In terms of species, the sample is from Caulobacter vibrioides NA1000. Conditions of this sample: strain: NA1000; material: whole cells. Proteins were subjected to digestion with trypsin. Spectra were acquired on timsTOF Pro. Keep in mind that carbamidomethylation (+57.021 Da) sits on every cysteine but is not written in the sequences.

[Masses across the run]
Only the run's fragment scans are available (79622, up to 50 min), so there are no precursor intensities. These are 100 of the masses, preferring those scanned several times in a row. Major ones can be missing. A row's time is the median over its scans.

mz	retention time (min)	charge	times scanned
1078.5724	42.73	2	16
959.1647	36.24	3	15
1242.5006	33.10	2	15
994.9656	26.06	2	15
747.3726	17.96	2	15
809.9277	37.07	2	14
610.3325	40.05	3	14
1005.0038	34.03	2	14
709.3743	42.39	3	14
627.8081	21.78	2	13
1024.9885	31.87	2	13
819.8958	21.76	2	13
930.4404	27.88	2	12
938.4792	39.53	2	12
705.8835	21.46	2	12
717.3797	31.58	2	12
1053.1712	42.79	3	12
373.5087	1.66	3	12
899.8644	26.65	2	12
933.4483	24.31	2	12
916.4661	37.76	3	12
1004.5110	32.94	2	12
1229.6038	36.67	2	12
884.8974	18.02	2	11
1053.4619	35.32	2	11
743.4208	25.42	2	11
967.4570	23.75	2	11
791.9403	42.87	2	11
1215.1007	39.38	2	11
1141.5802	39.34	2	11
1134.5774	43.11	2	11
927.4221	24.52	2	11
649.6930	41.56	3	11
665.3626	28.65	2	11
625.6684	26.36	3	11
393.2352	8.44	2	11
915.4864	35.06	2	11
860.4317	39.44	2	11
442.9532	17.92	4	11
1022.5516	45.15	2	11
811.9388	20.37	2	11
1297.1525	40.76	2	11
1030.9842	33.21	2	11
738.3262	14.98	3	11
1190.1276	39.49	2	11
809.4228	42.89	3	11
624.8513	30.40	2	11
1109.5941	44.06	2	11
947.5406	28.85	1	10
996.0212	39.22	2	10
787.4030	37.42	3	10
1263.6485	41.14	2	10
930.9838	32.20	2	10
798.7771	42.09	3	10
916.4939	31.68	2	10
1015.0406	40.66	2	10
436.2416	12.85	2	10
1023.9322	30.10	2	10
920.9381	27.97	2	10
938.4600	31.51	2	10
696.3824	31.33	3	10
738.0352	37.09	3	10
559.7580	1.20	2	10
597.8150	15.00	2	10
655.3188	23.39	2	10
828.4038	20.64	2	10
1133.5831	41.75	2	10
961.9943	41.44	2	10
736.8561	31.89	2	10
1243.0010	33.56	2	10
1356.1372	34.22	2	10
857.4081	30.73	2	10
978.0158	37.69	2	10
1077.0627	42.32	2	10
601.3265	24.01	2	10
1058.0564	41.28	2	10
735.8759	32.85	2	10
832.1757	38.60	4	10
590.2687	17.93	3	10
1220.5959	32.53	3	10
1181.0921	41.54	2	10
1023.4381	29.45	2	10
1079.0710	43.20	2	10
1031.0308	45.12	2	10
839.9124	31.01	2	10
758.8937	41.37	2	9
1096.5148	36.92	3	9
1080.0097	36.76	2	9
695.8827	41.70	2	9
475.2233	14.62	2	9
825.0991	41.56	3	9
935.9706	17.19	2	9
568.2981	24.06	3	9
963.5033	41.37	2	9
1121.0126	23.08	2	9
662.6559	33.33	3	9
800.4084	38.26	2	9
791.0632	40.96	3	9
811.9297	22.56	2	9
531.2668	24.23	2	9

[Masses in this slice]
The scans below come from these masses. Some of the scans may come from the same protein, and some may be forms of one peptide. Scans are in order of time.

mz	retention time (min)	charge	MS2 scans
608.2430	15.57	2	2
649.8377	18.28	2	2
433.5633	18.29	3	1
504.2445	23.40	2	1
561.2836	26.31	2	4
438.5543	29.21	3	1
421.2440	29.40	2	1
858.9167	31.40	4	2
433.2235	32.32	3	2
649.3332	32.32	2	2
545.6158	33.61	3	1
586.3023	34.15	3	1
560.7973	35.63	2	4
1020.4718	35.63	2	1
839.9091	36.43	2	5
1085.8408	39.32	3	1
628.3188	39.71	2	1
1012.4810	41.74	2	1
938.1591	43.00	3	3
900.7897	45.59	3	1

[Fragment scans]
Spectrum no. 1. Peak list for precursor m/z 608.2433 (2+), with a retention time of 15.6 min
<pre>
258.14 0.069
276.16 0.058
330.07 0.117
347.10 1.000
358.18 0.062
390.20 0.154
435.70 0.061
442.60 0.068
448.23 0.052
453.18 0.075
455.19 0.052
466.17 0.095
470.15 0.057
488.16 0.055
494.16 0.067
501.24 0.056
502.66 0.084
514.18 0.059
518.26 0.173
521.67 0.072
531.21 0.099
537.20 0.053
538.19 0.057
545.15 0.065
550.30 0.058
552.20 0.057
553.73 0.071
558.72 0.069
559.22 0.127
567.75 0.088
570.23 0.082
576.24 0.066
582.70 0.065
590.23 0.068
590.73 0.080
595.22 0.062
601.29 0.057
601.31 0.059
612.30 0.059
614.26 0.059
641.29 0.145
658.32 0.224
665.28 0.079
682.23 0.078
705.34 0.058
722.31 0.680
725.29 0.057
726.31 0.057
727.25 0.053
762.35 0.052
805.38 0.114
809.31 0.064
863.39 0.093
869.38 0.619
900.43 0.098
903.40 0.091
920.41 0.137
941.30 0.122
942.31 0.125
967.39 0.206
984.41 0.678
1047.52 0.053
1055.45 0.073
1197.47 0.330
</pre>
Top candidate: CADFGM(ox)QDQK
Match probability: 99%
Peak identities: {"y2-NH3": 258.14, "b3": 347.10, "y3": 390.20, "a4": 466.17, "b4": 494.16, "y4-NH3": 501.24, "y4": 518.26, "prec-CH4SO^2": 576.24, "y5-CH4SO": 601.29, "y5": 665.28, "y6": 722.31, "y7-CH4SO": 805.38, "y7": 869.38, "y8-CH4SO": 920.41, "b8": 941.30, "b8 iso1": 942.31, "y8-NH3": 967.39, "y8": 984.41, "y9": 1055.45}

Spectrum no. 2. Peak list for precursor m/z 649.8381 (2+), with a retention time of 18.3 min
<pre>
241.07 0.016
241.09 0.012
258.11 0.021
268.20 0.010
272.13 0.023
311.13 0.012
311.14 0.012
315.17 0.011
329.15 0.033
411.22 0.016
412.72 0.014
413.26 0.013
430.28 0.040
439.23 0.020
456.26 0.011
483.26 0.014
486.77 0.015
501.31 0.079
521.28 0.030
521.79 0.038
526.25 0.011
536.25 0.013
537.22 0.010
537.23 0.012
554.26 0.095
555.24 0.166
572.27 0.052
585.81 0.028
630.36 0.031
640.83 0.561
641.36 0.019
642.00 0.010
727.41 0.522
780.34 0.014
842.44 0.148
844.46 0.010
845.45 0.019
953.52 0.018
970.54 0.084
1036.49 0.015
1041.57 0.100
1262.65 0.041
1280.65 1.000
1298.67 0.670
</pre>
Top candidate: QEAKDPEALAAR
Match probability: 99%
Peak identities: {"b2": 258.11, "b3-H2O": 311.14, "int AKD": 315.17, "b3": 329.15, "y8-H2O^2": 412.72, "y4-NH3": 413.26, "y4": 430.28, "b4-H2O": 439.23, "y5": 501.31, "y10^2": 521.28, "y10^2 iso1": 521.79, "b5-H2O": 554.26, "b5-NH3": 555.24, "b5": 572.27, "y11^2": 585.81, "y6": 630.36, "prec-H2O^2": 640.83, "y7": 727.41, "b7-H2O": 780.34, "y8": 842.44, "y9-NH3": 953.52, "y9": 970.54, "b10-NH3": 1036.49, "y10": 1041.57, "prec": 1298.67}

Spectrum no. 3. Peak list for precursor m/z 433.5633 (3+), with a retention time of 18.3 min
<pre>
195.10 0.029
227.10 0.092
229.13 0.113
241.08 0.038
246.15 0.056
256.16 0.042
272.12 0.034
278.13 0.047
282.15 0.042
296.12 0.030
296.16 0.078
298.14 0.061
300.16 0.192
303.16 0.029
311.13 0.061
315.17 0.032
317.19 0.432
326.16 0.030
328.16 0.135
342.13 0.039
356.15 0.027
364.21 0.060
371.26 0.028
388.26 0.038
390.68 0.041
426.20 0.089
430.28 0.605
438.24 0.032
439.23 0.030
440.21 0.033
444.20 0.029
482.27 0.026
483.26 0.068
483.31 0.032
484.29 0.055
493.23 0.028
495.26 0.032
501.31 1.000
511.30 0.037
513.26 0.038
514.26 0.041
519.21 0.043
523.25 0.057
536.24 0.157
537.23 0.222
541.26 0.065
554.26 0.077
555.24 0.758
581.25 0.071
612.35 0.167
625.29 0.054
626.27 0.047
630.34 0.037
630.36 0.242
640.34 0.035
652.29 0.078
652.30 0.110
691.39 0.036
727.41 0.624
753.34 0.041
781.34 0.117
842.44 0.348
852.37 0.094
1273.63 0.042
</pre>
Same neutral mass as scan 2, in a different charge state and at about the same time. Recurring here: scan 2's y4, y5, y6, y7 and y8.
Top candidate: QEAKDPEALAAR
Match probability: 99%
Peak identities: {"int PE": 227.10, "b4^2": 229.13, "b2-NH3": 241.08, "y2": 246.15, "int ALA": 256.16, "b5-NH3^2": 278.13, "int PEA": 298.14, "y3-NH3": 300.16, "b3-H2O": 311.13, "int AKD": 315.17, "y3": 317.19, "b6-H2O^2": 326.16, "int DPE": 342.13, "y7^2": 364.21, "b7-H2O^2": 390.68, "b8-H2O^2": 426.20, "y4": 430.28, "b4-H2O": 439.23, "b4-NH3": 440.21, "y5-NH3": 484.29, "y5": 501.31, "b5-H2O": 554.26, "b5-NH3": 555.24, "y6-H2O": 612.35, "y6": 630.36, "b6-NH3": 652.30, "y7": 727.41, "b7-NH3": 781.34, "y8": 842.44, "b8-NH3": 852.37}

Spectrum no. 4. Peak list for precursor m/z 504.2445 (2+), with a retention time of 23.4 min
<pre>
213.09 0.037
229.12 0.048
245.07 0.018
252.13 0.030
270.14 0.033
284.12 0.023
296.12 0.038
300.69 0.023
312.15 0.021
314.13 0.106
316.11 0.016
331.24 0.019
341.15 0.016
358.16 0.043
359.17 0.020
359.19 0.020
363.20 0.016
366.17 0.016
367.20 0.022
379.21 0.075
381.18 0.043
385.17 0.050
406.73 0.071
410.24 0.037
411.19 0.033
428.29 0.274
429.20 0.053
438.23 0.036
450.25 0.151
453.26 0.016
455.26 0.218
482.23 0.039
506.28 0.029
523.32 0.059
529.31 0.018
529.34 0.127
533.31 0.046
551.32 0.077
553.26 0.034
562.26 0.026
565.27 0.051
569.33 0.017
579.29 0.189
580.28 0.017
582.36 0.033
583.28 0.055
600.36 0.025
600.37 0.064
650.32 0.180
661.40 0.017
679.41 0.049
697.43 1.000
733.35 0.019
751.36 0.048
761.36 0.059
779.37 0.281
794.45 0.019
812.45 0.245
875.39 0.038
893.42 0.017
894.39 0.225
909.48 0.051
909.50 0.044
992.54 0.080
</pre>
Top candidate: LDEAEAGFR
Match probability: 99%
Peak identities: {"b2": 229.12, "int DEA": 316.11, "b3": 358.16, "y3": 379.21, "y7-H2O^2": 381.18, "b4-H2O": 411.19, "b4": 429.20, "y4": 450.25, "y5-NH3": 562.26, "y5": 579.29, "y6": 650.32, "y7-H2O": 761.36, "y7": 779.37, "y8": 894.39}

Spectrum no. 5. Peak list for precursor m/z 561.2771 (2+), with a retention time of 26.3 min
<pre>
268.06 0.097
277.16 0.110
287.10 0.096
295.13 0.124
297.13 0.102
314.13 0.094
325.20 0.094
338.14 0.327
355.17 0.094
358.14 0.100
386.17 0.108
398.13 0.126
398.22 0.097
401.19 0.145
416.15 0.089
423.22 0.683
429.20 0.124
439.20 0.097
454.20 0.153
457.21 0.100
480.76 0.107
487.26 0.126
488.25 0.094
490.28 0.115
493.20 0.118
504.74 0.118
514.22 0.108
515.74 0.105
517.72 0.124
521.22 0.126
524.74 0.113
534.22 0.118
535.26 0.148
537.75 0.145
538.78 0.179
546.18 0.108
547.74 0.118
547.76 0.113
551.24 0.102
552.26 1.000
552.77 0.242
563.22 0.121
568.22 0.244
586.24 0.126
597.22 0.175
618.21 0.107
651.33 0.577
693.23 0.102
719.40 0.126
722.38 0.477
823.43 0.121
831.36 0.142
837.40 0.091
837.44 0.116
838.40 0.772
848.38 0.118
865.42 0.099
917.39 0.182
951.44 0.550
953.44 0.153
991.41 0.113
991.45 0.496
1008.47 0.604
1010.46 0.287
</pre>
Top candidate: LGNDAVEFEK
Match probability: 99%
Peak identities: {"int GND": 287.10, "int GNDA": 358.14, "y3": 423.22, "b5-NH3": 454.20, "y9^2": 504.74, "y4": 552.26, "prec-NH3^2": 552.77, "y5": 651.33, "y6": 722.38, "y7": 837.40, "y8": 951.44, "y9-NH3": 991.45, "y9": 1008.47}

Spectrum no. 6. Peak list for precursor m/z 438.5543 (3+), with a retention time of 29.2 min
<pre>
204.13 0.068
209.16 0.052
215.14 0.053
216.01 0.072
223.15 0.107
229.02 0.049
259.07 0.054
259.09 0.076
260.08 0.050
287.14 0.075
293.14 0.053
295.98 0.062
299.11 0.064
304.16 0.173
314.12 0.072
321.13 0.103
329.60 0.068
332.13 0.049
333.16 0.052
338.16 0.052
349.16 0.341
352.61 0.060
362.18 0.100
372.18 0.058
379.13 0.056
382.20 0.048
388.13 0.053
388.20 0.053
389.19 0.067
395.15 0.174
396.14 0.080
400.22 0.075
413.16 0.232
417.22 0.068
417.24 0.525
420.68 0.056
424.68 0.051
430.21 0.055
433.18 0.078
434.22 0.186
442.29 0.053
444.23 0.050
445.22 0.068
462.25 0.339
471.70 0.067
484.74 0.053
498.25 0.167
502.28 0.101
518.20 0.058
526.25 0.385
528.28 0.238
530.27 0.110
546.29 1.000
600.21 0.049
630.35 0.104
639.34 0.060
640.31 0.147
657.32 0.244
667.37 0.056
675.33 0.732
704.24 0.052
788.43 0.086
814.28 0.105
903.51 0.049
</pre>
Top candidate: M(ox)QHILEELER
Match probability: 99%
Peak identities: {"b2-NH3": 259.07, "int EE": 259.09, "y2-NH3": 287.14, "y2": 304.16, "b3-CH4SO": 349.16, "b3-H2O": 395.15, "b3-NH3": 396.14, "y3-NH3": 400.22, "b3": 413.16, "prec-CH4SO^3": 417.22, "y3": 417.24, "b4-CH4SO": 462.25, "a4": 498.25, "b4": 526.25, "y4-H2O": 528.28, "y4": 546.29, "b5": 639.34, "y5-H2O": 657.32, "y5": 675.33, "y6": 788.43}

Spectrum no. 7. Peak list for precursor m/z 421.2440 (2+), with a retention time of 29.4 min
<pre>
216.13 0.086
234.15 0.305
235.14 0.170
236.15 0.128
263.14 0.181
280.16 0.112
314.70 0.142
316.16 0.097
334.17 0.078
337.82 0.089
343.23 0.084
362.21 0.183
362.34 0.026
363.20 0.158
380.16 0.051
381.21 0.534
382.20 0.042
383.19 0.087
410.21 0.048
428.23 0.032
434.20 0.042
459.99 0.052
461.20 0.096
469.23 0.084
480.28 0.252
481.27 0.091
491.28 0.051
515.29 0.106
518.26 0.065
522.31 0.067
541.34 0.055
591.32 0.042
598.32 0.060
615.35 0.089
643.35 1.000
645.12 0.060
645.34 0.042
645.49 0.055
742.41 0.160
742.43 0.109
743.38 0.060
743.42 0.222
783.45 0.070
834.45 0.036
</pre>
Top candidate: VVYVFSK
Match probability: 99%
Peak identities: {"y2-H2O": 216.13, "y2": 234.15, "int VFS": 334.17, "b3": 362.21, "y3": 381.21, "int YVF": 410.21, "y4": 480.28, "y5": 643.35, "y6": 742.41}

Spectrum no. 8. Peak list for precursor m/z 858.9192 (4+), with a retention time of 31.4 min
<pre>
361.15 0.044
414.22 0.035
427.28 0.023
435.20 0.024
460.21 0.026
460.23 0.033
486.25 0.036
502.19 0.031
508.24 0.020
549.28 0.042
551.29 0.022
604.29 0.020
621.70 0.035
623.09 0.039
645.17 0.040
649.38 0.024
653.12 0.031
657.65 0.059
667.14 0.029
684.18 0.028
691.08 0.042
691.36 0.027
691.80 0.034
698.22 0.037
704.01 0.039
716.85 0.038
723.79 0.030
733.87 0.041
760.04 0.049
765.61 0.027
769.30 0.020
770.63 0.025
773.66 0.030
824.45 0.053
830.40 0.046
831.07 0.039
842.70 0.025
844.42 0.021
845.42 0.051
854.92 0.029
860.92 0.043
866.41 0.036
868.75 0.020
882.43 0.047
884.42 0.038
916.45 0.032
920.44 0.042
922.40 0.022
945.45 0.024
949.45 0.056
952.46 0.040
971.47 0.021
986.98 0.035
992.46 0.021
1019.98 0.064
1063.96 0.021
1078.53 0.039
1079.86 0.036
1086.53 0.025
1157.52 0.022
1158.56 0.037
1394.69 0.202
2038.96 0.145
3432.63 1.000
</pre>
Top candidate: AMASVKPMEPDPAHAPEAHAPPQEVSPDEALGR
Match probability: 60%
Close rivals: anything else (confidence 40%)
Peak identities: {"b4": 361.15, "b5": 460.23, "y19^3": 657.65, "y8": 844.42, "b9": 945.45, "b20^2": 1019.98, "b11": 1157.52, "y13": 1394.69, "b20": 2038.96, "prec": 3432.63}

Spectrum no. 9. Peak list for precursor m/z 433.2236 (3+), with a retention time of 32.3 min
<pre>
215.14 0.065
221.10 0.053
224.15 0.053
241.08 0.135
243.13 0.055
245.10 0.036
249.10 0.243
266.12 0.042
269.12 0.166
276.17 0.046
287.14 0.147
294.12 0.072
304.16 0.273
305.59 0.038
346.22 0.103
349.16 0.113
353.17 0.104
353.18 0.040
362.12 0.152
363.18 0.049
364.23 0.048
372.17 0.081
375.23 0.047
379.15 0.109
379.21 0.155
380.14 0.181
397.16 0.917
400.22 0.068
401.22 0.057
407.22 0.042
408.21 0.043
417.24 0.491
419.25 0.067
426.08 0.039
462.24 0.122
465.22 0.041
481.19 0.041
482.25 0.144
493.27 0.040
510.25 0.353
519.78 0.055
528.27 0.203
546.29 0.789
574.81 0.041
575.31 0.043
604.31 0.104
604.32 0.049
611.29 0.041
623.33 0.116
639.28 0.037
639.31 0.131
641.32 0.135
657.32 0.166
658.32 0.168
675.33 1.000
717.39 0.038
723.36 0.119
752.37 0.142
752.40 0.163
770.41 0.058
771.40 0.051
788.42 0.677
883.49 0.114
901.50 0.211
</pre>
Against scan 6, the neutral mass is about 15.99 Da lighter. Shared peaks include scan 6's y2, y3, y4, y5 and y6. Moved by the same mass: scan 6's b3 to 397.16, b4 to 510.25, b5 to 623.33.
Top candidate: MQHILEELER
Match probability: 99%
Peak identities: {"int LE": 243.13, "int QH": 266.12, "y2": 304.16, "int HIL": 364.23, "int LEE": 372.17, "b3-H2O": 379.15, "int QHI": 379.21, "b3-NH3": 380.14, "b3": 397.16, "y3-NH3": 400.22, "y3": 417.24, "a4": 482.25, "int HILE": 493.27, "b4": 510.25, "y8^2": 519.78, "y4-H2O": 528.27, "y4": 546.29, "y9-H2O^2": 574.81, "y9-H2O^2 iso1": 575.31, "b5": 623.33, "y5-H2O": 657.32, "y5": 675.33, "b6": 752.37, "y6-H2O": 770.41, "y6": 788.42, "y7-H2O": 883.49, "y7": 901.50}

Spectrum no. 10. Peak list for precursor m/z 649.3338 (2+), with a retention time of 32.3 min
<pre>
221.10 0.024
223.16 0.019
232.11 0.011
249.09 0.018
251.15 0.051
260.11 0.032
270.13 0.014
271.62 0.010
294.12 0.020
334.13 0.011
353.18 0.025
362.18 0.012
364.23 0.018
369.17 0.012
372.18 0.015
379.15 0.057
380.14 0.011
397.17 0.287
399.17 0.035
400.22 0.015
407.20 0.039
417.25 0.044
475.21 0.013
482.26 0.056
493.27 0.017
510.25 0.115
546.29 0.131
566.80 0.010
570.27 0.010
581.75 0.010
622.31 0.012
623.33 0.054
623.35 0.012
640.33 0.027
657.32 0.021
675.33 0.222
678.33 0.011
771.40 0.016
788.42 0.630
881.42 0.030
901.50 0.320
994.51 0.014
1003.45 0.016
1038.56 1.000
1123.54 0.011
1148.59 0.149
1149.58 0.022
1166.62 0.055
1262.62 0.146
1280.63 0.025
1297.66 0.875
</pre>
The same neutral mass as scan 9, at another charge and at about the same time. Shared peaks include that scan's b3, b4, b5, y3, y4, y5, y6 and y7.
Top candidate: MQHILEELER
Match probability: 99%
Peak identities: {"a2": 232.11, "int HI": 251.15, "b2": 260.11, "int LEE": 372.18, "b3-H2O": 379.15, "b3-NH3": 380.14, "b3": 397.17, "y3-NH3": 400.22, "y3": 417.25, "a4": 482.26, "b4": 510.25, "y4": 546.29, "b5": 623.33, "prec-H2O^2": 640.33, "y5-H2O": 657.32, "y5": 675.33, "y6": 788.42, "b7": 881.42, "y7": 901.50, "b8": 994.51, "y8": 1038.56, "b9": 1123.54, "y9": 1166.62, "prec": 1297.66}

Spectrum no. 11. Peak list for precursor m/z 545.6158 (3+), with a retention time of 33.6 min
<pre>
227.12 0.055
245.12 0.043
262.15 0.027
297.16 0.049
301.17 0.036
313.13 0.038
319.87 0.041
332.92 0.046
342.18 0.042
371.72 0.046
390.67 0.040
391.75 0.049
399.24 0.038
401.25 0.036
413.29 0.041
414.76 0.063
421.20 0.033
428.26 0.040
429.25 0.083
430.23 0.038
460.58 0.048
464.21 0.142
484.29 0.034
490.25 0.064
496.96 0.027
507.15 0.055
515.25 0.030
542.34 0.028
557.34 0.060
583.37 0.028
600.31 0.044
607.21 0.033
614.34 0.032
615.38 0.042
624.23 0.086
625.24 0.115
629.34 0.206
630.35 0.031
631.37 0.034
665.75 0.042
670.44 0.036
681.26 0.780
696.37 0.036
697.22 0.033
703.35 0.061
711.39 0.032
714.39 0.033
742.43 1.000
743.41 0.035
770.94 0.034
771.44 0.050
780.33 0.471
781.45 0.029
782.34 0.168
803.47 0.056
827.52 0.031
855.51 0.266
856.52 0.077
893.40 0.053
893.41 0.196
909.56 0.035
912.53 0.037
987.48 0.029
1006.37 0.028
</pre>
Top candidate: GQKPFAIIVGCSDSR
Match probability: 99%
Peak identities: {"y2-NH3": 245.12, "y2": 262.15, "b3-NH3": 297.16, "b7^2": 371.72, "y7^2": 390.67, "int PFAI": 429.25, "y4": 464.21, "y5-NH3": 607.21, "y5": 624.23, "b6": 629.34, "y6": 681.26, "b7": 742.43, "y7": 780.33, "b8": 855.51, "y8": 893.41}

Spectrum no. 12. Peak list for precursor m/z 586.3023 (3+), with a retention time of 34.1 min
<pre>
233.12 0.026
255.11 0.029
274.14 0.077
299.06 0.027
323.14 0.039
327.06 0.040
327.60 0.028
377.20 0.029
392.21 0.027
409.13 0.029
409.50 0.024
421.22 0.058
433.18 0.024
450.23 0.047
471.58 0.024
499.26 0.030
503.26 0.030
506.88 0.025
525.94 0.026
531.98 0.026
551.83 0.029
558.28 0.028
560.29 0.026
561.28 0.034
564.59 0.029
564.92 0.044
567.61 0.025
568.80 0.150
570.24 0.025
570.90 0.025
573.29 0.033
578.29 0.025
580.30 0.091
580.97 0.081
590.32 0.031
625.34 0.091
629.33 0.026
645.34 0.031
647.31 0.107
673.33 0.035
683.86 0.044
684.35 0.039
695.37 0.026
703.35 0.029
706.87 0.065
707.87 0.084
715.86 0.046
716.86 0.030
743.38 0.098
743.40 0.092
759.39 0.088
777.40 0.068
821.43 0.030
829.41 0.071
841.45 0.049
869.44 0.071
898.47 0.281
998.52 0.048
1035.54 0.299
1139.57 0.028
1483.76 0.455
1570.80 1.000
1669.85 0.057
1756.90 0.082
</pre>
Top candidate: unidentified

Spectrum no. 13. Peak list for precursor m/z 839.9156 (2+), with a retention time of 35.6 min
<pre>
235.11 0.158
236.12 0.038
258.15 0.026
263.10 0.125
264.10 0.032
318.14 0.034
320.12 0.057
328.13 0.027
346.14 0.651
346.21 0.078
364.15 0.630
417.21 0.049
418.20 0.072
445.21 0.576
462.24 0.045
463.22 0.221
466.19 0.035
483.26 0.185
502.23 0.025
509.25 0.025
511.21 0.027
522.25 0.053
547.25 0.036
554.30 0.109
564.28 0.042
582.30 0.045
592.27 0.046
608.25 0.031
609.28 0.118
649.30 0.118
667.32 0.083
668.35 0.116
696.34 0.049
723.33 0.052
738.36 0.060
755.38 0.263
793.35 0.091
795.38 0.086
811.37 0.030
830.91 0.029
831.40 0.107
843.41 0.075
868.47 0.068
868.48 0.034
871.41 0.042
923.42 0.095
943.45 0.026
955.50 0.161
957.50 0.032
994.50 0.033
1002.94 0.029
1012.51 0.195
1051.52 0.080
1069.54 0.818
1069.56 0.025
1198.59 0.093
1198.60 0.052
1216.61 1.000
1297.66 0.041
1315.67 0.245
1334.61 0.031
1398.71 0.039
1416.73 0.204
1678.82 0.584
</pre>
Top candidate: DFTVFGGSLSNAHAQK
Match probability: 99%
Peak identities: {"a2": 235.11, "y2-NH3": 258.15, "b2": 263.10, "b3-H2O": 346.14, "y3": 346.21, "b3": 364.15, "b4-H2O": 445.21, "b4": 463.22, "y4": 483.26, "y5": 554.30, "b5-H2O": 592.27, "b6-H2O": 649.30, "b6": 667.32, "y6": 668.35, "y7-NH3": 738.36, "y7": 755.38, "b8-H2O": 793.35, "b8": 811.37, "prec-H2O^2": 830.91, "prec-NH3^2": 831.40, "y8": 868.47, "y9": 955.50, "y10-H2O": 994.50, "y10": 1012.51, "y11-H2O": 1051.52, "y11": 1069.54, "y12-H2O": 1198.60, "y12": 1216.61, "y13-H2O": 1297.66, "y13": 1315.67, "y14-H2O": 1398.71, "y14": 1416.73, "prec": 1678.82}

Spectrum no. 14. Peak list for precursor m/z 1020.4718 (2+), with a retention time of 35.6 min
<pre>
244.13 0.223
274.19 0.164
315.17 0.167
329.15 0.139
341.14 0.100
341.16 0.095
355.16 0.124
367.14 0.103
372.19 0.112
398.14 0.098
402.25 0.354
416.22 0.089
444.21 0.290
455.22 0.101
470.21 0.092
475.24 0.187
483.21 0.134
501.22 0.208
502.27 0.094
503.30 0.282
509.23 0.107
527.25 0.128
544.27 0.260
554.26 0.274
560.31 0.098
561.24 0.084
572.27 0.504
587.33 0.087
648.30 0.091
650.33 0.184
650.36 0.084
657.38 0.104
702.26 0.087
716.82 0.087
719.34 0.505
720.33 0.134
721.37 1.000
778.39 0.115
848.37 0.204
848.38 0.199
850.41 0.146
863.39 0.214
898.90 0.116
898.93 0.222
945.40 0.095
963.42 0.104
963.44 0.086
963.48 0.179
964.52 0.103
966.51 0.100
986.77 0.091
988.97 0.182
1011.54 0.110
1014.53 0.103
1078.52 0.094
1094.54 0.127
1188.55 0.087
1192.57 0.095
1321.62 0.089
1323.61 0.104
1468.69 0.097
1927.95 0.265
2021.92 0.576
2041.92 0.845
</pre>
Top candidate: SGVAEGAFENDLEAM(ox)TQVR
Match probability: 99%
Peak identities: {"b3": 244.13, "y2": 274.19, "b4": 315.17, "int AEGA": 329.15, "y3": 402.25, "b5": 444.21, "b6-H2O": 483.21, "b6": 501.22, "y4": 503.30, "b7-H2O": 554.26, "b7": 572.27, "y5": 650.33, "b8": 719.34, "y6": 721.37, "b9": 848.38, "y7": 850.41, "y15^2": 863.39, "y16^2": 898.90, "b10-NH3": 945.40, "y8": 963.48, "y9": 1078.52, "y10": 1192.57, "y11": 1321.62, "y12": 1468.69}

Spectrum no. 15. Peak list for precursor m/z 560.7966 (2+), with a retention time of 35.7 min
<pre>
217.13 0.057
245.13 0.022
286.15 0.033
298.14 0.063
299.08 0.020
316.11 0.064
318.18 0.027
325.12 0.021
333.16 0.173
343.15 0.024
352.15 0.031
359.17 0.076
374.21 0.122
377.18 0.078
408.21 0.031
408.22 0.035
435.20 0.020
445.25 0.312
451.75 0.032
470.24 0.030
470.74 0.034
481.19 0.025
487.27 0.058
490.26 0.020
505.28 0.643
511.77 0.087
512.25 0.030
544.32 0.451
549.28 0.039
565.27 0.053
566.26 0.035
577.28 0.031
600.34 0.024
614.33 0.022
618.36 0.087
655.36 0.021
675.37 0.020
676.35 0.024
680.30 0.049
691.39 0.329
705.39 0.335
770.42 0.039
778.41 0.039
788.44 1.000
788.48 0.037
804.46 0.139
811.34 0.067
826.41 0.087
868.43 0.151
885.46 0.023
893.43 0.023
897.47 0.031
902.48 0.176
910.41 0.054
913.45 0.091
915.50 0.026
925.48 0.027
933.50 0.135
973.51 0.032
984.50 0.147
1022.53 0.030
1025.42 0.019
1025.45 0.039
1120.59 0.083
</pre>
Top candidate: FANPFVAAQR
Match probability: 99%
Peak identities: {"y2-NH3": 286.15, "int FVA": 318.18, "b3": 333.16, "int NPF": 359.17, "y3": 374.21, "y4": 445.25, "y8^2": 451.75, "y9^2": 487.27, "y5": 544.32, "a5": 549.28, "b5": 577.28, "int PFVAAQ": 614.33, "b6": 676.35, "y6": 691.39, "y7": 788.44, "y8-NH3": 885.46, "y8": 902.48, "y9": 973.51, "prec": 1120.59}
Further peaks fit a co-eluting peptide: GEEVSIPGFGK [z=2] - b3 316.11, y4 408.22, y5 505.28, y6 618.36, y7 705.39, y8 804.46, y9 933.50

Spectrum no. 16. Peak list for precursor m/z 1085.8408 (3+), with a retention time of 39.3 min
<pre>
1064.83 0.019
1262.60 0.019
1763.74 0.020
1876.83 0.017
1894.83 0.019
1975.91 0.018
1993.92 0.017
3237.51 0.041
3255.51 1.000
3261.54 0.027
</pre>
Top candidate: ESFDEPLRDEM(ox)SLDTLVPADPTKPYDMK
Match probability: 60%
Close rivals: anything else (confidence 40%)
Peak identities: {"y11": 1262.60, "b15-H2O": 1763.74, "b16-H2O": 1876.83, "b16": 1894.83, "b17-H2O": 1975.91, "b17": 1993.92, "prec": 3255.51}

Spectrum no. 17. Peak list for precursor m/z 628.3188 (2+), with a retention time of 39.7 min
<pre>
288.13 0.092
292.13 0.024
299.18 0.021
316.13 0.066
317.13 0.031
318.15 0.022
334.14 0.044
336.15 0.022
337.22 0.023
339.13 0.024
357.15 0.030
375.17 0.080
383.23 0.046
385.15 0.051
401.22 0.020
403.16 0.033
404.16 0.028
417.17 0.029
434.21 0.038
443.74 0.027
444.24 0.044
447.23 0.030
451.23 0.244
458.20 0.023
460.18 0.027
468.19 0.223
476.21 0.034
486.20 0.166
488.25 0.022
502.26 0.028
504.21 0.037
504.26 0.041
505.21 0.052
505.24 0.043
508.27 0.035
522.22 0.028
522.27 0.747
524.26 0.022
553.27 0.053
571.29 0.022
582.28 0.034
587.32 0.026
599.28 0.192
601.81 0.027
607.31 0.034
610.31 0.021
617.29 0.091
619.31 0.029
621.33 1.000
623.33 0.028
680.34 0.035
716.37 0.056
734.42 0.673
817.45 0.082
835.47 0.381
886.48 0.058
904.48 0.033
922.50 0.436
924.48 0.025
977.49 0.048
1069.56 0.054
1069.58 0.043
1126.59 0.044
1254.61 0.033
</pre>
Top candidate: EGFSTLVAFER
Match probability: 99%
Peak identities: {"int GFS": 292.13, "b3-H2O": 316.13, "b3": 334.14, "int FST": 336.15, "b4-H2O": 403.16, "y3-NH3": 434.21, "y3": 451.23, "b5-H2O": 504.21, "y4-H2O": 504.26, "y4-NH3": 505.24, "b5": 522.22, "y4": 522.27, "b6-H2O": 617.29, "prec-H2O^2": 619.31, "y5": 621.33, "y6": 734.42, "y7-H2O": 817.45, "y7": 835.47, "y8-H2O": 904.48, "y8": 922.50, "y9": 1069.58, "y10": 1126.59}

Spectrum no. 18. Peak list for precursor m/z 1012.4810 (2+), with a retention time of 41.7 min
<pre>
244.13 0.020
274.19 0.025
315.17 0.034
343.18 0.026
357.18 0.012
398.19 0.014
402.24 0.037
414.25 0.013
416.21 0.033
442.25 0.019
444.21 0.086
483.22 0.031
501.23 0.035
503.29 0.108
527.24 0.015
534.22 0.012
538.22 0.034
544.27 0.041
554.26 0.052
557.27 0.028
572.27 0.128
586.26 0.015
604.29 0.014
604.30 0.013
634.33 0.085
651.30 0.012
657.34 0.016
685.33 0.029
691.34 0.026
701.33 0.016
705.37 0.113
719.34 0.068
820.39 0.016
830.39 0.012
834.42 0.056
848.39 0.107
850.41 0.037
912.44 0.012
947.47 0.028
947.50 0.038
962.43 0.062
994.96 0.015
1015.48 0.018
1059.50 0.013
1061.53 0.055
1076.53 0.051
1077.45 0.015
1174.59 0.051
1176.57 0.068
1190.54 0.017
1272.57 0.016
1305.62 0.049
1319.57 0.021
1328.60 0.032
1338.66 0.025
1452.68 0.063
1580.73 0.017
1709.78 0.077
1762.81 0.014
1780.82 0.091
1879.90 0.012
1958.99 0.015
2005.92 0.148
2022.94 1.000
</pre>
Relative to scan 14, the neutral mass is about 15.98 Da lighter. Recurring here: scan 14's b5, b6, b7, b8, b9, y2, y3 and y4. Shifted by that mass: scan 14's y5 to 634.33, y6 to 705.37, y7 to 834.42, y8 to 947.50, y10 to 1176.57.
Top candidate: SGVAEGAFENDLEAMTQVR
Match probability: 90%
Peak identities: {"b3": 244.13, "y2": 274.19, "b4": 315.17, "int GVAE": 357.18, "y3": 402.24, "a5": 416.21, "b5": 444.21, "b6-H2O": 483.22, "b6": 501.23, "y4": 503.29, "a7": 544.27, "b7-H2O": 554.26, "b7": 572.27, "y5": 634.33, "a8": 691.34, "b8-H2O": 701.33, "y6": 705.37, "b8": 719.34, "y7": 834.42, "b9": 848.39, "y8": 947.50, "b11": 1077.45, "y10": 1176.57, "b12": 1190.54, "y11": 1305.62, "b13": 1319.57, "y12": 1452.68, "y14": 1580.73, "y15": 1709.78, "y16-H2O": 1762.81, "y16": 1780.82, "y17": 1879.90}
Further peaks fit a co-eluting peptide: VGWVDGAYVLNPTLDEM(ox)K [z=2] - b3 343.18, b4 442.25, y4 538.22, b5 557.27, y5 651.30, b7 685.33, b9 947.47, y9 1076.53, b11 1174.59, y11 1338.66

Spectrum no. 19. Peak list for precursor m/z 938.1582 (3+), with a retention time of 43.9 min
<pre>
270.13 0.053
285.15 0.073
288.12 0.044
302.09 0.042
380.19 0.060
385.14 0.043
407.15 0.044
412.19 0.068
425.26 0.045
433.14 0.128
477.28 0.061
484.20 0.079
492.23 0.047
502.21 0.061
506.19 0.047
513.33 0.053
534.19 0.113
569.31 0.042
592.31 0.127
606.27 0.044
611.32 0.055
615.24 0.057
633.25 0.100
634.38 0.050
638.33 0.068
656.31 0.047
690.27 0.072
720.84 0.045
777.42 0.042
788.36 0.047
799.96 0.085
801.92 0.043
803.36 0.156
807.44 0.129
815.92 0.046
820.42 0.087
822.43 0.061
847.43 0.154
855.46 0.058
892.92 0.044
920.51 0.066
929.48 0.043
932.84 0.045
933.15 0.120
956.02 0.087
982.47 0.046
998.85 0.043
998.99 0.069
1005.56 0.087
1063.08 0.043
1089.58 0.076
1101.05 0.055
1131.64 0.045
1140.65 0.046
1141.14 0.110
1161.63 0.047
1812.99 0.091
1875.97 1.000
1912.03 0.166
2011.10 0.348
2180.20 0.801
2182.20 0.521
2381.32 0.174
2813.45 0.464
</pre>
Top candidate: MDGETVGIVANQPQVLAGVLDIDSSRK
Match probability: 90%
Peak identities: {"b4": 433.14, "y4": 477.28, "a5": 506.19, "b5": 534.19, "y5": 592.31, "b6-H2O": 615.24, "b6": 633.25, "b7": 690.27, "b8": 803.36, "y7": 820.42, "y17^2": 920.51, "y18^2": 956.02, "y19^2": 1005.56, "y10": 1089.58, "y22-NH3^2": 1131.64, "y21": 2180.20}

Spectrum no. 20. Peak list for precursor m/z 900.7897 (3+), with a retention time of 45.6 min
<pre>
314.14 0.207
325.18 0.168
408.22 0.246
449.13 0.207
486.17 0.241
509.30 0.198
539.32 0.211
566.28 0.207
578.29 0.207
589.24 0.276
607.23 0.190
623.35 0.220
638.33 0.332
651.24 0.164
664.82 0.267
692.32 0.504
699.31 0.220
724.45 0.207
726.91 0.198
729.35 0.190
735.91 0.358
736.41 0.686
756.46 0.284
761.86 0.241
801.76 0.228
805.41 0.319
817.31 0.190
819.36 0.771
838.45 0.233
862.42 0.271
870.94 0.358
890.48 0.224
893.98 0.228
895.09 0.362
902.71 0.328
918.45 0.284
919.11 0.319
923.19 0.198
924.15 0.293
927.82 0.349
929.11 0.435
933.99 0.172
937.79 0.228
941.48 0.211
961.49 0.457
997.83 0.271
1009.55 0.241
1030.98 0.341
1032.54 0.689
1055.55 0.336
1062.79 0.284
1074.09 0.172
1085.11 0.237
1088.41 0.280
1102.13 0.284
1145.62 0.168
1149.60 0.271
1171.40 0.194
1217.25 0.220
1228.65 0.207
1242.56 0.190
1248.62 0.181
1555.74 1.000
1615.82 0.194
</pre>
Top candidate: M(ox)DGETVGIVANQPQVLAGVLDIDSSR
Match probability: 90%
Peak identities: {"int ANQ": 314.14, "b4": 449.13, "y6": 692.32, "y7": 805.41, "b8": 819.36, "y9": 961.49, "y10": 1032.54, "y11": 1145.62, "b15": 1555.74}

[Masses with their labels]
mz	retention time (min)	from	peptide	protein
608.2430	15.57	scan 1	CADFGM(ox)QDQK	Propionyl-CoA carboxylase beta chain (A0A0H3CB02)
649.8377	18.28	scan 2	QEAKDPEALAAR	Propionyl-CoA carboxylase beta chain (A0A0H3CB02)
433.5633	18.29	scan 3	QEAKDPEALAAR	Propionyl-CoA carboxylase beta chain (A0A0H3CB02)
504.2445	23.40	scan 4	LDEAEAGFR	SAM-dependent methyltransferase (A0A0H3CA07)
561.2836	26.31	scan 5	LGNDAVEFEK	Guanylate cyclase (A0A0H3CBG6)
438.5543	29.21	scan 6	M(ox)QHILEELER	Propionyl-CoA carboxylase beta chain (A0A0H3CB02)
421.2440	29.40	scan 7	VVYVFSK	Propionyl-CoA carboxylase beta chain (A0A0H3CB02)
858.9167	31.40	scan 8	AMASVKPMEPDPAHAPEAHAPPQEVSPDEALGR (uncertain)	carbonic anhydrase (A0A0H3CE14), if the peptide is right
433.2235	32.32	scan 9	MQHILEELER	Propionyl-CoA carboxylase beta chain (A0A0H3CB02)
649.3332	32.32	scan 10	MQHILEELER	Propionyl-CoA carboxylase beta chain (A0A0H3CB02)
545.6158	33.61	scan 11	GQKPFAIIVGCSDSR	carbonic anhydrase (A0A0H3CE14)
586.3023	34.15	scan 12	unknown	-
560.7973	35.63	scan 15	FANPFVAAQR	Propionyl-CoA carboxylase beta chain (A0A0H3CB02)
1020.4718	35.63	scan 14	SGVAEGAFENDLEAM(ox)TQVR	Propionyl-CoA carboxylase beta chain (A0A0H3CB02)
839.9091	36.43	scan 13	DFTVFGGSLSNAHAQK	Propionyl-CoA carboxylase beta chain (A0A0H3CB02)
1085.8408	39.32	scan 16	ESFDEPLRDEM(ox)SLDTLVPADPTKPYDMK (uncertain)	Propionyl-CoA carboxylase beta chain (A0A0H3CB02), if the peptide is right
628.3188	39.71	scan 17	EGFSTLVAFER	SAM-dependent methyltransferase (A0A0H3CA07)
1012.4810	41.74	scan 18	SGVAEGAFENDLEAMTQVR	Propionyl-CoA carboxylase beta chain (A0A0H3CB02)
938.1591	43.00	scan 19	MDGETVGIVANQPQVLAGVLDIDSSRK	Propionyl-CoA carboxylase beta chain (A0A0H3CB02)
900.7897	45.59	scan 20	M(ox)DGETVGIVANQPQVLAGVLDIDSSR	Propionyl-CoA carboxylase beta chain (A0A0H3CB02)

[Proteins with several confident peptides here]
- Scans 1, 2, 3, 6, 7, 9, 10, 13, 14, 15, 18, 19 and 20: 9 peptides of Propionyl-CoA carboxylase beta chain (CCNA_02054, A0A0H3CB02). These scans cover residues 1-10, 59-68, 85-107, 221-239, 314-340, 442-453 and 461-470 of its 510 residues. Scan 16 may belong here too.
- Scans 4 and 17: 2 peptides of SAM-dependent methyltransferase (CCNA_02530, A0A0H3CA07). These scans cover residues 22-30 and 152-162 of its 401 residues.